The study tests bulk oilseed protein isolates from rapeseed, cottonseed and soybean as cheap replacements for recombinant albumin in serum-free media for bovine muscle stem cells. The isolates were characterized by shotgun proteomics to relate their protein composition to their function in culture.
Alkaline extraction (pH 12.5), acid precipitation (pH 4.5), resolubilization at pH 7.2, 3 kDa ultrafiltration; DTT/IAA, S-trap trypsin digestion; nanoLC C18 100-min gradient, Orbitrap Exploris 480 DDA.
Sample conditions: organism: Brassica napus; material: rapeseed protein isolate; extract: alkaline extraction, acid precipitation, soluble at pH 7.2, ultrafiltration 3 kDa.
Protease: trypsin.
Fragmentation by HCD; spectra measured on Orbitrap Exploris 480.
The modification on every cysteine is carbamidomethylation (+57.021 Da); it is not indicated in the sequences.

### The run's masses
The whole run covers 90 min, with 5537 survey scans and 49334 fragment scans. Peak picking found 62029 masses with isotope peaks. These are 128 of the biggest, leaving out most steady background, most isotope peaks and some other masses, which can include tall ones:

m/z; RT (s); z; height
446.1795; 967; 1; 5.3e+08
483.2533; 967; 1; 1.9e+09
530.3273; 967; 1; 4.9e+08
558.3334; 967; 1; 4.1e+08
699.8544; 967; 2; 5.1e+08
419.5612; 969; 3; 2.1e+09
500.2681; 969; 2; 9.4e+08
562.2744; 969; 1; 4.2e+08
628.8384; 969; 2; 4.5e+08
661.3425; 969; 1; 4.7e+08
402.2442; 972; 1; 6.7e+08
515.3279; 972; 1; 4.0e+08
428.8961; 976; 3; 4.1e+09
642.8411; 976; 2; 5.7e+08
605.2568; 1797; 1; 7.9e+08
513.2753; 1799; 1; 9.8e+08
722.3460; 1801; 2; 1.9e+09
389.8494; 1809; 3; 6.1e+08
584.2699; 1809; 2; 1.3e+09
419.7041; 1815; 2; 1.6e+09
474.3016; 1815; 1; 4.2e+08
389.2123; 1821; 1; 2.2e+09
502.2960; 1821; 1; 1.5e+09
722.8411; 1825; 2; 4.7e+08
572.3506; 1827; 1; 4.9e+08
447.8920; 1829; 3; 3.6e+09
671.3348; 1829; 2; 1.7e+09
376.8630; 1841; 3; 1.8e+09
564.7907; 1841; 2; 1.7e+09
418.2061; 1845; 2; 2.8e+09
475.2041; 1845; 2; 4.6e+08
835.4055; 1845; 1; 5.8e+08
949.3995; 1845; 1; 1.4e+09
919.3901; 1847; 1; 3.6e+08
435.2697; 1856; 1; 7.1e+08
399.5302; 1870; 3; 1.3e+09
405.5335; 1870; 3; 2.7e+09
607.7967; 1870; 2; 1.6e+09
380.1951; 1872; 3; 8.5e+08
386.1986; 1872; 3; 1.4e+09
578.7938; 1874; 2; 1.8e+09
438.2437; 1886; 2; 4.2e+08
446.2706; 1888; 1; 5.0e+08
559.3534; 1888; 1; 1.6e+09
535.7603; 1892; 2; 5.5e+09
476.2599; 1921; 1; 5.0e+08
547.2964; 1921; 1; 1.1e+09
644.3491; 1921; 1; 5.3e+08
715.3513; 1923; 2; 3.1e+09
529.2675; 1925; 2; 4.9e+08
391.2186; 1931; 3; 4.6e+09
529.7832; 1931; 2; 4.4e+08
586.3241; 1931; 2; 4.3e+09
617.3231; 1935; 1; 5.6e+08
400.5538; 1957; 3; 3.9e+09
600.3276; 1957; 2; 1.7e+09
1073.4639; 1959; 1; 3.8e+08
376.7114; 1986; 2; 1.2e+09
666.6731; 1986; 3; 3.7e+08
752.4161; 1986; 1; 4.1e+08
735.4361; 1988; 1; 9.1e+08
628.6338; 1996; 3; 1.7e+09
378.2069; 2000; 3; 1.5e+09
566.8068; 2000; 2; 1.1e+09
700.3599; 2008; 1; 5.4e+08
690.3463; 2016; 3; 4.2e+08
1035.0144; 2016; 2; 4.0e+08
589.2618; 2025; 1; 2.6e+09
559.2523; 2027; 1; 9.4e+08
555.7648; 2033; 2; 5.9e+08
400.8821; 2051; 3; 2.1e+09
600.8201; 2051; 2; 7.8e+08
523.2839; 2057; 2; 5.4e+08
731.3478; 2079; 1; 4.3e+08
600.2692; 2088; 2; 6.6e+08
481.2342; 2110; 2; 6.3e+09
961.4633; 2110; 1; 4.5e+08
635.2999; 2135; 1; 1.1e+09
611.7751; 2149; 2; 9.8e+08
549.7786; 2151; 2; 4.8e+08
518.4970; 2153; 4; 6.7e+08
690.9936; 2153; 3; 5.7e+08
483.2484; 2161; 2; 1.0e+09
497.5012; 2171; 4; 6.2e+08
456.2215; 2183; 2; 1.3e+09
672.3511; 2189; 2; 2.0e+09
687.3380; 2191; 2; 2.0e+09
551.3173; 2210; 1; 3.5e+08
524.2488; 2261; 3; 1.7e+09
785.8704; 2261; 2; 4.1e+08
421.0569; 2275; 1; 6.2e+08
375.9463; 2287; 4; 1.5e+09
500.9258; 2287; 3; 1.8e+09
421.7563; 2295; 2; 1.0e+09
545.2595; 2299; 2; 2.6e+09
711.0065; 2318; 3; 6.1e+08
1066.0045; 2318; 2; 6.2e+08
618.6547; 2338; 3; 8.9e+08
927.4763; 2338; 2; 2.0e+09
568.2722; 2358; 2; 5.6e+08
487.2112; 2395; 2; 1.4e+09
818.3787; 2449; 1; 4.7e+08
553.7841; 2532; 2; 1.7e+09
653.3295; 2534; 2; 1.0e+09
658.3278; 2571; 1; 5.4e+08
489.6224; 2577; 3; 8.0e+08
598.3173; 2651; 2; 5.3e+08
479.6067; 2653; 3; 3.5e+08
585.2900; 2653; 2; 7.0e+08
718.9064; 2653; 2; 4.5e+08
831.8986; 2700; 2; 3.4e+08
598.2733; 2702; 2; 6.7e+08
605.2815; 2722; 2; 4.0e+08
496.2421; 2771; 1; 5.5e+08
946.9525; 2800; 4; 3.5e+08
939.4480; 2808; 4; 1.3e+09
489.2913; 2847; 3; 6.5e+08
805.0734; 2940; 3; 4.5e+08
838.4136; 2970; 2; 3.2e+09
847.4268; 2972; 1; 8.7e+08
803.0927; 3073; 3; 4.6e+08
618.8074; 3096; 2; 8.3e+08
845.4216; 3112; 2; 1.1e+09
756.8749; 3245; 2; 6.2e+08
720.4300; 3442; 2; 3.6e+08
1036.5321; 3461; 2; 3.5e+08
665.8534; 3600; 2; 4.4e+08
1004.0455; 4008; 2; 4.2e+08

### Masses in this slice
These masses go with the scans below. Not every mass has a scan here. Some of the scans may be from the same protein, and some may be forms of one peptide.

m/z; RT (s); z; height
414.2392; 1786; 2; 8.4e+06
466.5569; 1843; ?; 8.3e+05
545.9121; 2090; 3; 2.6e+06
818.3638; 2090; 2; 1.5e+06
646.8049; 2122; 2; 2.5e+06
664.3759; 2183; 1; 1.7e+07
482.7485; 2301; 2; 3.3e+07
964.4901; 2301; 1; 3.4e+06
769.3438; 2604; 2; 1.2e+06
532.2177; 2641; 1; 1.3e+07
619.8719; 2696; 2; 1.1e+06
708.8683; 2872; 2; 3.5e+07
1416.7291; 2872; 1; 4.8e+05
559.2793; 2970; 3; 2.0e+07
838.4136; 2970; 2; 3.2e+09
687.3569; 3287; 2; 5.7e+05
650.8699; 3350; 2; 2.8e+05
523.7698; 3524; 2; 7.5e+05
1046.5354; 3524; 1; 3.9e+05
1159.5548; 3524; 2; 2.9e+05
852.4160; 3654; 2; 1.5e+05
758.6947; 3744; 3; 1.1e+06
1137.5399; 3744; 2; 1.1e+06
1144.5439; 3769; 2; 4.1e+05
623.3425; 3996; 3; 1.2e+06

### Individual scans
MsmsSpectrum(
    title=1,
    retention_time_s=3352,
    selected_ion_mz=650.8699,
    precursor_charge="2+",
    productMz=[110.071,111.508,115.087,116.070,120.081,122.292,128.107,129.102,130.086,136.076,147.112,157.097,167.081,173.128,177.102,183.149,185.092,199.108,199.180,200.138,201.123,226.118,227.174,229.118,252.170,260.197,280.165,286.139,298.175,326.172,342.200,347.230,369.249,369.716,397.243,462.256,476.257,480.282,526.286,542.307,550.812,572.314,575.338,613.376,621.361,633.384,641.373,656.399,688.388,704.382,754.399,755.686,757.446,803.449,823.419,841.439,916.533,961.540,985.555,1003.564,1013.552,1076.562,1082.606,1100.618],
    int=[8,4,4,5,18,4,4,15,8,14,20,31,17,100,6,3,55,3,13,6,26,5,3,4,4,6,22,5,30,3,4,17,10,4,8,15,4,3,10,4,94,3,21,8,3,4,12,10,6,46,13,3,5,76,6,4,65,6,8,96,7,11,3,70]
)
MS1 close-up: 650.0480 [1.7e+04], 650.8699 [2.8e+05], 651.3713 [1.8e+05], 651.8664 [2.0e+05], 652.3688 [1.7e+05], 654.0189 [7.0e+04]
Fragment matches:
y1-H2O	129.102
y1-NH3	130.086
y1	147.112
int PS-CO	157.097
int PS-H2O	167.081
a2	173.128
int PS	185.092
b2	201.123
int VE	229.118
y2	260.197
b3-H2O	280.165
b3	298.175
int IVE	342.200
y3	347.230
int PSIV	397.243
y4	462.256
b5-H2O	480.282
int PSIVE	526.286
y10(2+)	550.812
y5	575.338
y6	704.382
y7	803.449
y8	916.533
y9-H2O	985.555
y9	1003.564
y10-H2O	1082.606
y10	1100.618
What it could be:
  SIPSIVELDSLK: 99%
Source protein: UTP--glucose-1-phosphate uridylyltransferase (BnaA05g32480D, A0A078I219)

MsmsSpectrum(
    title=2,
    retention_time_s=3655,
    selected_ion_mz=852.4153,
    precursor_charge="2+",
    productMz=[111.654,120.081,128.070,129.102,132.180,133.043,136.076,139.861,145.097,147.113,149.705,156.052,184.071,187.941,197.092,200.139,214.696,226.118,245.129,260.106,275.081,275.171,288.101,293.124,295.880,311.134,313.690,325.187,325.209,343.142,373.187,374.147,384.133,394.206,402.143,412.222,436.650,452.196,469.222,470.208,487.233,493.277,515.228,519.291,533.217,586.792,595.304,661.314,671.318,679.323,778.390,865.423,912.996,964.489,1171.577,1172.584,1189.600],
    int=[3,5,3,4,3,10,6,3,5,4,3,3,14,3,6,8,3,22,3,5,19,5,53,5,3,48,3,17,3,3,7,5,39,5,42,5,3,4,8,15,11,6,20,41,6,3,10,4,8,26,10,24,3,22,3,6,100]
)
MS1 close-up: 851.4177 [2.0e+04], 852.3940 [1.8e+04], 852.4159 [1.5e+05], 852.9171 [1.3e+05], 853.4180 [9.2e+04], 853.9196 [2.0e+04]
Fragment matches:
immonium F	120.081
b1	128.070
y1-H2O	129.102
immonium C(cam)	133.043
y1	147.113
int PQ	226.118
int PF	245.129
a2	260.106
int CN	275.081
y2	275.171
b2	288.101
int NIP	325.187
int PFQ	373.187
a3	374.147
b3-H2O	384.133
b3	402.143
a4	487.233
b4	515.228
y4	519.291
int CPFQ	533.217
y10-NH3(2+)	586.792
y10(2+)	595.304
int PQVSVC	671.318
y5	679.323
y6	778.390
y7	865.423
y8	964.489
y10-NH3	1172.584
y10	1189.600
What it could be:
  (fo)-VCNIPQVSVCPFQK: 90%
Source protein: Napin (NAP1, P17333) (or a close relative)

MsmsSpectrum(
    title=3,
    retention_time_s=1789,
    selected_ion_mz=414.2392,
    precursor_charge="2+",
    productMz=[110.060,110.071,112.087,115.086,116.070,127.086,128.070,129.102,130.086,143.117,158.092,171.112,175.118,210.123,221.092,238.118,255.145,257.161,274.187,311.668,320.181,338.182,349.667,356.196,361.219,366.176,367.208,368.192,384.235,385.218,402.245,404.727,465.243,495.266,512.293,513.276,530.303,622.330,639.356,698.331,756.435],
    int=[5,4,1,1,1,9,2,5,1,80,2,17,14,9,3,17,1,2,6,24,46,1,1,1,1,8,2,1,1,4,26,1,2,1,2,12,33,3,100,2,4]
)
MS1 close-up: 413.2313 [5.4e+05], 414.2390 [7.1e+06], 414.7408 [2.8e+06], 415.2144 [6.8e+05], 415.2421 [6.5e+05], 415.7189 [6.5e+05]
Fragment matches: -
What it could be: none found

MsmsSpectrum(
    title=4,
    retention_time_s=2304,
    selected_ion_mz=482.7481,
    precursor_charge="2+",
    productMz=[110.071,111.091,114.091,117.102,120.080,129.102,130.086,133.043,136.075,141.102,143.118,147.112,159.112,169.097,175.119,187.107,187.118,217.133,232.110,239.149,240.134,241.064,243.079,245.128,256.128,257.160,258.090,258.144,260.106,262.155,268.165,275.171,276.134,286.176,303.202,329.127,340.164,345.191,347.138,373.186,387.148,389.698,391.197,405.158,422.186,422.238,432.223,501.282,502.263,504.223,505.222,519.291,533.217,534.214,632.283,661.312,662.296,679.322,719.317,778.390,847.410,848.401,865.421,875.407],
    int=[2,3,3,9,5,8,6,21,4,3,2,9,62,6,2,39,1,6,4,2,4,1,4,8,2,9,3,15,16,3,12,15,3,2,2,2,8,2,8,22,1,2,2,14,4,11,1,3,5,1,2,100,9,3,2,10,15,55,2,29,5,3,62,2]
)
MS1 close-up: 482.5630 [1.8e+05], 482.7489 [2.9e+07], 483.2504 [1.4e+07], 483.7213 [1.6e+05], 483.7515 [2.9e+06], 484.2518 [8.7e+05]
Against scan 2, this peptide measures about 739.33 Da lighter. Recurring here: that scan's y1, y2, y4, y5, y6 and y7.
Fragment matches:
immonium F	120.080
y1-H2O	129.102
y1-NH3	130.086
immonium C(cam)	133.043
y1	147.112
a2	159.112
b2-H2O	169.097
b2	187.107
int PF-CO	217.133
int VC-CO	232.110
int PF	245.128
y2-H2O	257.160
int CP	258.090
y2-NH3	258.144
int VC	260.106
b3-H2O	268.165
y2	275.171
int FQ	276.134
b3	286.176
int SVC-H2O	329.127
y5(2+)	340.164
int SVC	347.138
int PFQ	373.186
y6(2+)	389.698
int CPF	405.158
y3	422.238
y4-H2O	501.282
y4-NH3	502.263
int VCPF	504.223
y4	519.291
int CPFQ	533.217
y5-NH3	662.296
y5	679.322
y6	778.390
y7-H2O	847.410
y7-NH3	848.401
y7	865.421
What it could be:
  VSVCPFQK: 99%
Source protein: Napin (NAP1, P17333) (or a close relative)

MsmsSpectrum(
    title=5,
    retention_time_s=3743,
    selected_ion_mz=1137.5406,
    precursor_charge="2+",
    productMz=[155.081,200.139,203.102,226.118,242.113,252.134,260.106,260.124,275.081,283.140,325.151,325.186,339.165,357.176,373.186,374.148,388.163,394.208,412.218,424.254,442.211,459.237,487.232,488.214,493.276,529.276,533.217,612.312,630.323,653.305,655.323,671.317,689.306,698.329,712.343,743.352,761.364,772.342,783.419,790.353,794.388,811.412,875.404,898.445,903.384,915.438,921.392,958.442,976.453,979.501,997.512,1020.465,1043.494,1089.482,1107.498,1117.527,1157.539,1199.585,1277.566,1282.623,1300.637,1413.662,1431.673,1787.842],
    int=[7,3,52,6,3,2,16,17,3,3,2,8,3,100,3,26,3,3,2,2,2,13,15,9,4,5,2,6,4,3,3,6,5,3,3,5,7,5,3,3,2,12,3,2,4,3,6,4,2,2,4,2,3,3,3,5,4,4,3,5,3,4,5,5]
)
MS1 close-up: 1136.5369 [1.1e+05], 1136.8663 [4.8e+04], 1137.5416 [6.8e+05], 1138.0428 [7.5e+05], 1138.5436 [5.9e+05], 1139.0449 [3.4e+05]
Fragment matches:
int PG	155.081
y2	203.102
int PQ	226.118
y3-H2O	242.113
int PGP	252.134
b2	260.106
y3	260.124
int CN	275.081
int NIP	325.186
y4-H2O	339.165
y4	357.176
int PFQ	373.186
b3	374.148
int CNI	388.163
int PQVS	412.218
a4	459.237
b4	487.232
y5	488.214
int PFQK(fo)	529.276
int CPFQ	533.217
int PFQK(fo)T	630.323
int PQVSVC	671.317
b6	712.343
int PFQK(fo)TM	761.364
a7	783.419
b7-NH3	794.388
b7	811.412
b8	898.445
b9-H2O	979.501
b9	997.512
y10	1117.527
b10	1157.539
y11	1277.566
y16	1787.842
What it could be:
  VCNIPQVSVCPFQK(fo)TMPGPS: 90%
Source protein: Napin (NAP1, P17333) (or a close relative)

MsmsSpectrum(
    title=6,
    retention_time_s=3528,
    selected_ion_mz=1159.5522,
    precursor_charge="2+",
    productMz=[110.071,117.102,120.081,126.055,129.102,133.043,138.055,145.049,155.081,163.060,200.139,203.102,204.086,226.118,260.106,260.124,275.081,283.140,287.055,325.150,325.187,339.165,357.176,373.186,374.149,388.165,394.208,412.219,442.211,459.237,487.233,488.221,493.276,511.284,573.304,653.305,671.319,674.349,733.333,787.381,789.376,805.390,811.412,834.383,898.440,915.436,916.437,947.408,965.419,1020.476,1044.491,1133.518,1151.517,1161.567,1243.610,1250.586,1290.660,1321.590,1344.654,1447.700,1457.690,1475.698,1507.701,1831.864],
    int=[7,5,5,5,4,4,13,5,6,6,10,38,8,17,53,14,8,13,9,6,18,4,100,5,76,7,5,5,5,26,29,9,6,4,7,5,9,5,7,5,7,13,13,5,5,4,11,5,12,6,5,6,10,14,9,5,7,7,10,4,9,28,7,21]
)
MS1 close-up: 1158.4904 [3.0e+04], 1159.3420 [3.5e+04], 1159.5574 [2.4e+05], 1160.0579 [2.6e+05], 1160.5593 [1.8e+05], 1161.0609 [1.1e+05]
Fragment matches:
immonium F	120.081
immonium C(cam)	133.043
int PG	155.081
y2	203.102
int PQ	226.118
b2	260.106
y3	260.124
int CN	275.081
int NIP	325.187
y4-H2O	339.165
y4	357.176
int PFQ	373.186
b3	374.149
int CNI	388.165
int PQVS	412.219
a4	459.237
b4	487.233
y5	488.221
int PQVSV	511.284
int PFQK(lac)	573.304
int PQVSVC	671.319
int PFQK(lac)T	674.349
y7	789.376
int PFQK(lac)TM	805.390
b7	811.412
b8	898.440
y16(2+)	916.437
y10	1161.567
y11	1321.590
y13	1507.701
y16	1831.864
What it could be:
  VCNIPQVSVCPFQK(lac)TMPGPS: 35%
Source protein: Napin (NAP1, P17333) (or a close relative), if the peptide is right

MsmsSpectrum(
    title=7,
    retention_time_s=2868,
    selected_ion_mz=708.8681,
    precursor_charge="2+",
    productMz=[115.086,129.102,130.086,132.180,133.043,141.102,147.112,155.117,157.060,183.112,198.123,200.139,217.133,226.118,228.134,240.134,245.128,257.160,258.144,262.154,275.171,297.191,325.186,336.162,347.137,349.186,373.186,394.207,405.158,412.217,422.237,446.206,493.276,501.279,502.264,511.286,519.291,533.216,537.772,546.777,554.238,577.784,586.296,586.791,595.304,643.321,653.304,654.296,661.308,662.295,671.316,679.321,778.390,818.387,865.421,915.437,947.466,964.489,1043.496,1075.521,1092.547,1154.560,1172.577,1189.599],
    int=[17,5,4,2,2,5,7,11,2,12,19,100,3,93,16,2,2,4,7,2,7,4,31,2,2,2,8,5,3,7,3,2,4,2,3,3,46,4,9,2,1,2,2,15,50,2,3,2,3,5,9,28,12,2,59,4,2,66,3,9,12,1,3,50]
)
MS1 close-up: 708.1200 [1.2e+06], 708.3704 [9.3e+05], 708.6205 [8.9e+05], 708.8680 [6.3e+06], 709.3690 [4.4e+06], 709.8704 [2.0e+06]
Relative to scan 4, this peptide measures about 452.24 Da heavier. Shared peaks include that scan's y1, y2, y3, y4, y5, y6 and y7.
Fragment matches:
y1-H2O	129.102
y1-NH3	130.086
immonium C(cam)	133.043
y1	147.112
int PQ-CO	198.123
a2	200.139
int PF-CO	217.133
int PQ	226.118
b2	228.134
int PF	245.128
y2-H2O	257.160
y2-NH3	258.144
y2	275.171
a3	297.191
b3	325.186
int SVC	347.137
int PFQ	373.186
int CPF	405.158
int PQVS	412.217
y3	422.237
int VSVC	446.206
y4-H2O	501.279
y4-NH3	502.264
int PQVSV	511.286
y4	519.291
int CPFQ	533.216
y9-H2O(2+)	537.772
y9(2+)	546.777
y10-H2O(2+)	586.296
y10-NH3(2+)	586.791
y10(2+)	595.304
y5-NH3	662.295
int PQVSVC	671.316
y5	679.321
y6	778.390
y7	865.421
y8-NH3	947.466
y8	964.489
y9-NH3	1075.521
y9	1092.547
y10-NH3	1172.577
y10	1189.599
What it could be:
  NIPQVSVCPFQK: 99%
Source protein: Napin (NAP1, P17333) (or a close relative)

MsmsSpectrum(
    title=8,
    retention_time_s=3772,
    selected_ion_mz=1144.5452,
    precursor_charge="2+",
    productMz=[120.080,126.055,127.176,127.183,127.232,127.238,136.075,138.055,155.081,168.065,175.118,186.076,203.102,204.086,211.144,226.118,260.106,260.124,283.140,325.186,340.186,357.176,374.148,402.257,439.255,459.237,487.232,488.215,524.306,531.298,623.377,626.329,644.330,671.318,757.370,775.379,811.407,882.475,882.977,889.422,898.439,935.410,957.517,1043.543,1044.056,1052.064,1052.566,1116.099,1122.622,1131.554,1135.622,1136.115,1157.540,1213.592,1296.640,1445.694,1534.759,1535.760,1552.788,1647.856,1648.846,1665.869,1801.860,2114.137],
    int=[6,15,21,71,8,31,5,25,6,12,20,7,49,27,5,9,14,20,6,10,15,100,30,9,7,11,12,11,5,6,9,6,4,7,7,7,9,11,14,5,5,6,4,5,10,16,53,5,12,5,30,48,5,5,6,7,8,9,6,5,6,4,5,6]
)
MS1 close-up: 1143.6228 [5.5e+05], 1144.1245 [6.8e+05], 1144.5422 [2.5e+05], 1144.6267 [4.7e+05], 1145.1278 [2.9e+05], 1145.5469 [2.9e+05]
Against scan 5, this peptide measures about 14.01 Da heavier. Recurring here: that scan's b4, b7, b8, b10, y2, y3, y4 and y5. Shifted by that mass: that scan's y10 to 1131.554, y16 to 1801.860.
Fragment matches:
immonium F	120.080
y2	203.102
b2	260.106
y3	260.124
int NIP	325.186
y4	357.176
b3	374.148
a4	459.237
b4	487.232
y5	488.215
int PQVSVC	671.318
int PFQK(ac)TM	775.379
b7	811.407
b8	898.439
y10	1131.554
b10	1157.540
y16	1801.860
What it could be:
  VCNIPQVSVCPFQK(ac)TMPGPS: 90%
Source protein: Napin (NAP1, P17333) (or a close relative)

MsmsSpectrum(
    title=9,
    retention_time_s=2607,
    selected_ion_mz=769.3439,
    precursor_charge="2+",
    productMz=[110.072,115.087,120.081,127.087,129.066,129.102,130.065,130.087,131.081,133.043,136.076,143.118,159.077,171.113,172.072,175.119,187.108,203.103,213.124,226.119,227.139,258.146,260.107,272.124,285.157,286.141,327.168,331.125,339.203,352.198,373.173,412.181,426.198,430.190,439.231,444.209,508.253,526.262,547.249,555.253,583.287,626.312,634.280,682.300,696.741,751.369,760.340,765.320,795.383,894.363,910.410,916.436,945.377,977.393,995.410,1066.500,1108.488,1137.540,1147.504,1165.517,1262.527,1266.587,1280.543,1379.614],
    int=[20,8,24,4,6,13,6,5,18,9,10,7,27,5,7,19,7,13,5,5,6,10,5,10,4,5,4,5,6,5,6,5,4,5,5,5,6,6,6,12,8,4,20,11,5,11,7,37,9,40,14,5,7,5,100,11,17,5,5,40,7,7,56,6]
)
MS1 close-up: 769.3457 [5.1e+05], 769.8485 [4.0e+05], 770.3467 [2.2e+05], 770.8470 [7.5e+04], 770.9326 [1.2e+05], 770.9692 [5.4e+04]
Fragment matches:
a2	131.081
int AV-CO	143.118
b2	159.077
int AV	171.113
y1	175.119
b3	258.146
int VDG	272.124
int AVD	286.141
int SEN	331.125
b4	373.173
b5-H2O	412.181
b5	430.190
y4	547.249
b7-H2O	626.312
y5	634.280
p-H2O(2+)	760.340
y6	765.320
y7	894.363
y8-H2O	977.393
y8	995.410
y9	1108.488
y10-H2O	1147.504
y10	1165.517
y11-H2O	1262.527
y11	1280.543
y12	1379.614
What it could be:
  SAVDGLTEMSENER: 99%
Source protein: UTP--glucose-1-phosphate uridylyltransferase (BnaA05g32480D, A0A078I219)

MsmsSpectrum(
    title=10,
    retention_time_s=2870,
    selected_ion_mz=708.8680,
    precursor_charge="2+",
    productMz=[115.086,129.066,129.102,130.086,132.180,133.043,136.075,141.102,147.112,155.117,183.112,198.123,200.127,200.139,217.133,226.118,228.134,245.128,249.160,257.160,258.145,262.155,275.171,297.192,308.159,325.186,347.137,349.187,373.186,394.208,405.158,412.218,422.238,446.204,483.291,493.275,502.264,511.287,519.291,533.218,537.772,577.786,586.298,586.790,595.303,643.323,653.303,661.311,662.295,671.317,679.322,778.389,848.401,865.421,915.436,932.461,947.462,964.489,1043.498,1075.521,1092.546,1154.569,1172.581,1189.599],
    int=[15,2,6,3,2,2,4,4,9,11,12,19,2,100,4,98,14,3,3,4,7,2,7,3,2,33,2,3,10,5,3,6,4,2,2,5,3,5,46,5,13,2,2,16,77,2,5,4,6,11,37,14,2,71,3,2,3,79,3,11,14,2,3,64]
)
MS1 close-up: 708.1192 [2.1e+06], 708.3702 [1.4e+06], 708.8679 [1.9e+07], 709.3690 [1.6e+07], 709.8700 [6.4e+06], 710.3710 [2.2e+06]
Same precursor as scan 7 and at about the same time. Recurring here: that scan's y4, y5, y6, y7, y8, y9, y10 and y10(2+).
Fragment matches:
y1-H2O	129.102
y1-NH3	130.086
immonium C(cam)	133.043
y1	147.112
int PQ-CO	198.123
a2	200.139
int PF-CO	217.133
int PQ	226.118
b2	228.134
int PF	245.128
y2-H2O	257.160
y2-NH3	258.145
y2	275.171
a3	297.192
b3-NH3	308.159
b3	325.186
int SVC	347.137
int PFQ	373.186
int CPF	405.158
int PQVS	412.218
y3	422.238
int VSVC	446.204
y4-NH3	502.264
int PQVSV	511.287
y4	519.291
int CPFQ	533.218
y9-H2O(2+)	537.772
y10-H2O(2+)	586.298
y10-NH3(2+)	586.790
y10(2+)	595.303
y5-NH3	662.295
int PQVSVC	671.317
y5	679.322
y6	778.389
y7-NH3	848.401
y7	865.421
y8-NH3	947.462
y8	964.489
y9-NH3	1075.521
y9	1092.546
y10-NH3	1172.581
y10	1189.599
What it could be:
  NIPQVSVCPFQK: 99%
Source protein: Napin (NAP1, P17333) (or a close relative)

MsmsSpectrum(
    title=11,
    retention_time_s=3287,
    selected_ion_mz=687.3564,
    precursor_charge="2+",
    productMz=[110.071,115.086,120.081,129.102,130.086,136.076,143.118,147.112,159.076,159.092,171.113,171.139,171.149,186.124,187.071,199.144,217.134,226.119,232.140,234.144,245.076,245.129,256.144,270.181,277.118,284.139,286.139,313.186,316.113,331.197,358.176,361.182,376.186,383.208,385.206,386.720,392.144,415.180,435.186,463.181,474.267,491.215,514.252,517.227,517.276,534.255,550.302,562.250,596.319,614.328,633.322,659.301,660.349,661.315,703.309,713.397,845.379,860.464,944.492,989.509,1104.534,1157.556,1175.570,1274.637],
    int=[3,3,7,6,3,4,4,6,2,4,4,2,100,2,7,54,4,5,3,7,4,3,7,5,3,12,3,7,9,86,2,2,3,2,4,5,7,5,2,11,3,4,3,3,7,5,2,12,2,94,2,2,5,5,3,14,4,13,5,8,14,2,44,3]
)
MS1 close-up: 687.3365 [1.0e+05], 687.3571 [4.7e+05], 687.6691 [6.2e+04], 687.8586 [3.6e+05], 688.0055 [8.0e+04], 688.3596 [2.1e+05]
Fragment matches:
immonium F	120.081
y1-H2O	129.102
y1-NH3	130.086
int VA-CO	143.118
y1	147.112
int AD-CO	159.076
immonium W	159.092
int VA	171.113
a2	171.149
int AD	187.071
b2	199.144
y2	234.144
int DE	245.076
int PW-CO	256.144
b3	270.181
int EF	277.118
int PW	284.139
int VAD	286.139
y3-H2O	313.186
int ADE	316.113
y3	331.197
int EFV-H2O	358.176
int EFV	376.186
int VPW	383.208
b4	385.206
int DEF	392.144
int VADE	415.180
int ADEF	463.181
int DEFV	491.215
b5	514.252
y4	517.276
y5-H2O	596.319
y5	614.328
a6	633.322
b6	661.315
y6	713.397
y7	860.464
y8	989.509
y9	1104.534
y10-H2O	1157.556
y10	1175.570
y11	1274.637
What it could be:
  VVADEFVPWPSK: 99%
Source protein: UTP--glucose-1-phosphate uridylyltransferase (BnaA05g32480D, A0A078I219)

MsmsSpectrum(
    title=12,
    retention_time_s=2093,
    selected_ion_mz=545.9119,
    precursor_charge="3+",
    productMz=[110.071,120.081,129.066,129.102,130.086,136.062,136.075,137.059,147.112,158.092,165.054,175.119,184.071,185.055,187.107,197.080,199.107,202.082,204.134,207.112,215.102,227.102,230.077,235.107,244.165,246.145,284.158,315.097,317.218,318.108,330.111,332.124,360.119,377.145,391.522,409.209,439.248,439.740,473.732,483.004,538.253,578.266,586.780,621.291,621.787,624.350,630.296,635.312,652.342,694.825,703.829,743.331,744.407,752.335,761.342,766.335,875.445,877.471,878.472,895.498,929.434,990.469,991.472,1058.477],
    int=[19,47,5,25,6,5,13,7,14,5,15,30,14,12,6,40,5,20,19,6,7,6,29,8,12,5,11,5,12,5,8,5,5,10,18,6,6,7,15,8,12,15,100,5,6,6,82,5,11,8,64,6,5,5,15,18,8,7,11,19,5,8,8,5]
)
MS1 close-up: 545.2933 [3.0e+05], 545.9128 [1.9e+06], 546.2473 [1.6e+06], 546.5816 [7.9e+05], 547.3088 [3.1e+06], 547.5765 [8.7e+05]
Fragment matches:
immonium F	120.081
y1-NH3	158.092
y1	175.119
int PE-CO	199.107
a2	202.082
int FS-CO	207.112
int PE	227.102
b2	230.077
int FS	235.107
b3-NH3	360.119
b3	377.145
y6(2+)	409.209
y7(2+)	473.732
y8(2+)	538.253
y9-NH3(2+)	578.266
y9(2+)	586.780
y10-H2O(2+)	621.291
y10-NH3(2+)	621.787
y10(2+)	630.296
y11-H2O(2+)	694.825
y11(2+)	703.829
y12-H2O(2+)	752.335
y12(2+)	761.342
y7-NH3	929.434
y8-NH3	1058.477
What it could be:
  NDFSPEEEEEVRR: 99%
Source protein: SKP1-like protein (HID58_026911, A0ABQ8CSI5)

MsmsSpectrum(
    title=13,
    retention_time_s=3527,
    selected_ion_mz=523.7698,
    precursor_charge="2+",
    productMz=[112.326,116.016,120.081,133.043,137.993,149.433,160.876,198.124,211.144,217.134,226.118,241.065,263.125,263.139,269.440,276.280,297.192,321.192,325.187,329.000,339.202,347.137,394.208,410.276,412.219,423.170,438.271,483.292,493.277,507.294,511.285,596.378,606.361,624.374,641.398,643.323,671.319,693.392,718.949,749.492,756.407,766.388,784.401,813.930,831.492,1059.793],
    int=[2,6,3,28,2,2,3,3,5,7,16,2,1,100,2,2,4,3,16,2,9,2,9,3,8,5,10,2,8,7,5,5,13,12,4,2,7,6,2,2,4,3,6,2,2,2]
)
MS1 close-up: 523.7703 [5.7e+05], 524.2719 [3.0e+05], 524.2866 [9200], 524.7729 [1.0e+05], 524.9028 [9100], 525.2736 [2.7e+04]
Fragment matches:
immonium F	120.081
immonium C(cam)	133.043
int PQ-CO	198.124
b2	211.144
int PQ	226.118
y2	263.139
b3-H2O	321.192
int PQV	325.187
b3	339.202
int SVC	347.137
a4	410.276
int PQVS	412.219
y3	423.170
b4	438.271
b5-H2O	507.294
int PQVSV	511.285
a6	596.378
b6-H2O	606.361
b6	624.374
int PQVSVC	671.319
a7	756.407
b7-H2O	766.388
b7	784.401
What it could be:
  IPQVSVCPF: 99%
Source protein: Napin (NAP1, P17333) (or a close relative)

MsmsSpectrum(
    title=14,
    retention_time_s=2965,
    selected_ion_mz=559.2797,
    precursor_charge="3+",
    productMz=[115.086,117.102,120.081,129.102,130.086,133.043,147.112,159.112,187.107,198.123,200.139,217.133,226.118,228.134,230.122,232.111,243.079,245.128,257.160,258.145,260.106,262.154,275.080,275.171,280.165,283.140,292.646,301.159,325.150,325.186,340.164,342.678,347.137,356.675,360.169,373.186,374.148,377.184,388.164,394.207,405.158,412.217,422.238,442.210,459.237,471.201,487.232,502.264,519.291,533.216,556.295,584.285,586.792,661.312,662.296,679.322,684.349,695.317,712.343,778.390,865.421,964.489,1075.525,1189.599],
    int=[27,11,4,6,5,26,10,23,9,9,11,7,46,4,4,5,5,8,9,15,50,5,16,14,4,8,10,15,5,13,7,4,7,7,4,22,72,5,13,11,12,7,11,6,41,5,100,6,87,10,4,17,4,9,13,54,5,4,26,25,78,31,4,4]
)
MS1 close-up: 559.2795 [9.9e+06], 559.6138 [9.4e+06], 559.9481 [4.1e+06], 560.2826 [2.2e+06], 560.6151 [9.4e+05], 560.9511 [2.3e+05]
Compared with scan 2, this peptide measures about 28.00 Da lighter. The peaks in common include that scan's y1, y2, y4, y5, y6, y7, y8 and y10. Shifted by that mass: that scan's b2 to 260.106, b3 to 374.148, b4 to 487.232.
Fragment matches:
immonium F	120.081
y1-H2O	129.102
y1-NH3	130.086
immonium C(cam)	133.043
y1	147.112
int VS-CO	159.112
int VS	187.107
int PQ-CO	198.123
int NI-CO	200.139
int PF-CO	217.133
int PQ	226.118
int NI	228.134
a2	232.111
int PF	245.128
y2-H2O	257.160
y2-NH3	258.145
b2	260.106
int CN	275.080
y2	275.171
int NIP	325.186
y5(2+)	340.164
int SVC	347.137
int PFQ	373.186
b3	374.148
int CNI	388.164
int CPF	405.158
int PQVS	412.217
y3	422.238
a4	459.237
b4	487.232
y4-NH3	502.264
y4	519.291
int CPFQ	533.216
b5	584.285
y10-NH3(2+)	586.792
y5-NH3	662.296
y5	679.322
a6	684.349
b6-NH3	695.317
b6	712.343
y6	778.390
y7	865.421
y8	964.489
y9-NH3	1075.525
y10	1189.599
What it could be:
  VCNIPQVSVCPFQK: 99%
Source protein: Napin (NAP1, P17333) (or a close relative)

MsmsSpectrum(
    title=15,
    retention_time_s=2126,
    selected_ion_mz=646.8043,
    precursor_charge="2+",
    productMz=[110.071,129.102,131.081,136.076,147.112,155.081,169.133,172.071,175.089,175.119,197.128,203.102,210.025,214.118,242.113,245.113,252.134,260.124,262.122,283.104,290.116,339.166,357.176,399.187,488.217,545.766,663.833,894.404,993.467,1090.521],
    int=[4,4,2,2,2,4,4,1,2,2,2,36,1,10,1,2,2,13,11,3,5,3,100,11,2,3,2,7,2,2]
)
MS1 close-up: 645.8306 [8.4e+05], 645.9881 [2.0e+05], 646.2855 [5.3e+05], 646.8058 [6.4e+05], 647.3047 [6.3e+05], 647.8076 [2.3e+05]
Fragment matches:
y1-H2O	129.102
y1	147.112
a2	175.089
y10(2+)	545.766
y8	894.404
y9	993.467
y10	1090.521
What it could be:
  MAPVSEDVSETK: 90%
Source protein: UTP--glucose-1-phosphate uridylyltransferase (BnaA05g32480D, A0A078I219)

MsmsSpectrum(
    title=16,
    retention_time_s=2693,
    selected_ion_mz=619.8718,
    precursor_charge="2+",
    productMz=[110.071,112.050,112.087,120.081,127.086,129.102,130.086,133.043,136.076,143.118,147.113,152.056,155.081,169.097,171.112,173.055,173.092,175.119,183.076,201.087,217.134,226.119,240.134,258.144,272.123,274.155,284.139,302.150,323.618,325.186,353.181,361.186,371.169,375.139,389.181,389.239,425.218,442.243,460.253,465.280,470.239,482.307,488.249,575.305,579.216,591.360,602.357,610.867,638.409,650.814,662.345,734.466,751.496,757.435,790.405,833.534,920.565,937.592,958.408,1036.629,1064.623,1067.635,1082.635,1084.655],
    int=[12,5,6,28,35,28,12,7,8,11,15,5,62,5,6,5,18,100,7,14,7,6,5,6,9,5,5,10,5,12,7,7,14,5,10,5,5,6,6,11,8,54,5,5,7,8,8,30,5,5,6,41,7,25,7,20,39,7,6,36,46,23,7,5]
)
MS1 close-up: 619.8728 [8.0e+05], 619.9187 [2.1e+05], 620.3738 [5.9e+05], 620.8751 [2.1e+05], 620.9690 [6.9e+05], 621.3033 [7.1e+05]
Fragment matches:
immonium R-NH3	112.087
y1	175.119
y4-NH3	465.280
y4	482.307
int SWIT	488.249
p-H2O(2+)	610.867
y5	638.409
b6	757.435
a9	1036.629
b9	1064.623
What it could be:
  ISWITRPPLR: 25%
  ISWTIRPPLR: 10%
The peaks leave doubt about the order of one residue pair.
Source protein: O-fucosyltransferase family protein (LOC107910113, A0A1U8JSW0, Gossypium hirsutum), if the peptide is right

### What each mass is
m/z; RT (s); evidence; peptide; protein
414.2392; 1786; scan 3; unlabelled; -
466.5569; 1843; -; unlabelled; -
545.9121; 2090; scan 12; NDFSPEEEEEVRR; SKP1-like protein (A0ABQ8CSI5)
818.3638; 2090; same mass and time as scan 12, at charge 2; NDFSPEEEEEVRR; SKP1-like protein (A0ABQ8CSI5)
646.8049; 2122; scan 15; MAPVSEDVSETK; UTP--glucose-1-phosphate uridylyltransferase (A0A078I219)
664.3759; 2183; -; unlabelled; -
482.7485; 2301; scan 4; VSVCPFQK; NAP1 (or a close relative)
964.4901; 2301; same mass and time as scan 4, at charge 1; VSVCPFQK; NAP1 (or a close relative)
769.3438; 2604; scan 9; SAVDGLTEMSENER; UTP--glucose-1-phosphate uridylyltransferase (A0A078I219)
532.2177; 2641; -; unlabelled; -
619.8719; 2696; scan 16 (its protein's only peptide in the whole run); ISWITRPPLR (only a guess); O-fucosyltransferase family protein (A0A1U8JSW0), if the peptide is right (rests on one peptide)
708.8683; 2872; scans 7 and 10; NIPQVSVCPFQK; NAP1 (or a close relative)
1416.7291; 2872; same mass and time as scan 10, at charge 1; NIPQVSVCPFQK; NAP1 (or a close relative)
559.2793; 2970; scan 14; VCNIPQVSVCPFQK; NAP1 (or a close relative)
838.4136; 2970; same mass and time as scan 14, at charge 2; VCNIPQVSVCPFQK; NAP1 (or a close relative)
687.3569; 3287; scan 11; VVADEFVPWPSK; UTP--glucose-1-phosphate uridylyltransferase (A0A078I219)
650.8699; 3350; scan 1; SIPSIVELDSLK; UTP--glucose-1-phosphate uridylyltransferase (A0A078I219)
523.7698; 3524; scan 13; IPQVSVCPF; NAP1 (or a close relative)
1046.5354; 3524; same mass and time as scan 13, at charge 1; IPQVSVCPF; NAP1 (or a close relative)
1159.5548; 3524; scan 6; VCNIPQVSVCPFQK(lac)TMPGPS (only a guess); NAP1 (or a close relative), if the peptide is right
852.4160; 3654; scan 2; (fo)-VCNIPQVSVCPFQK; NAP1 (or a close relative)
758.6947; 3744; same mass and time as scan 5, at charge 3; VCNIPQVSVCPFQK(fo)TMPGPS; NAP1 (or a close relative)
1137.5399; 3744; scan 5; VCNIPQVSVCPFQK(fo)TMPGPS; NAP1 (or a close relative)
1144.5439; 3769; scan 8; VCNIPQVSVCPFQK(ac)TMPGPS; NAP1 (or a close relative)
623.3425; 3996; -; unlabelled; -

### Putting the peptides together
- Scans 1, 9, 11 and 15: 4 peptides of UTP--glucose-1-phosphate uridylyltransferase (BnaA05g32480D, A0A078I219). These scans cover residues 13-26, 63-74, 168-179 and 412-423 of its 719 residues.
- Scans 2, 4, 5, 7, 8, 10, 13 and 14: 5 peptides of Napin (NAP1, P17333). These scans cover residues 160-179 of its 180 residues. Each could also come from a close relative. Scan 6 may belong here too.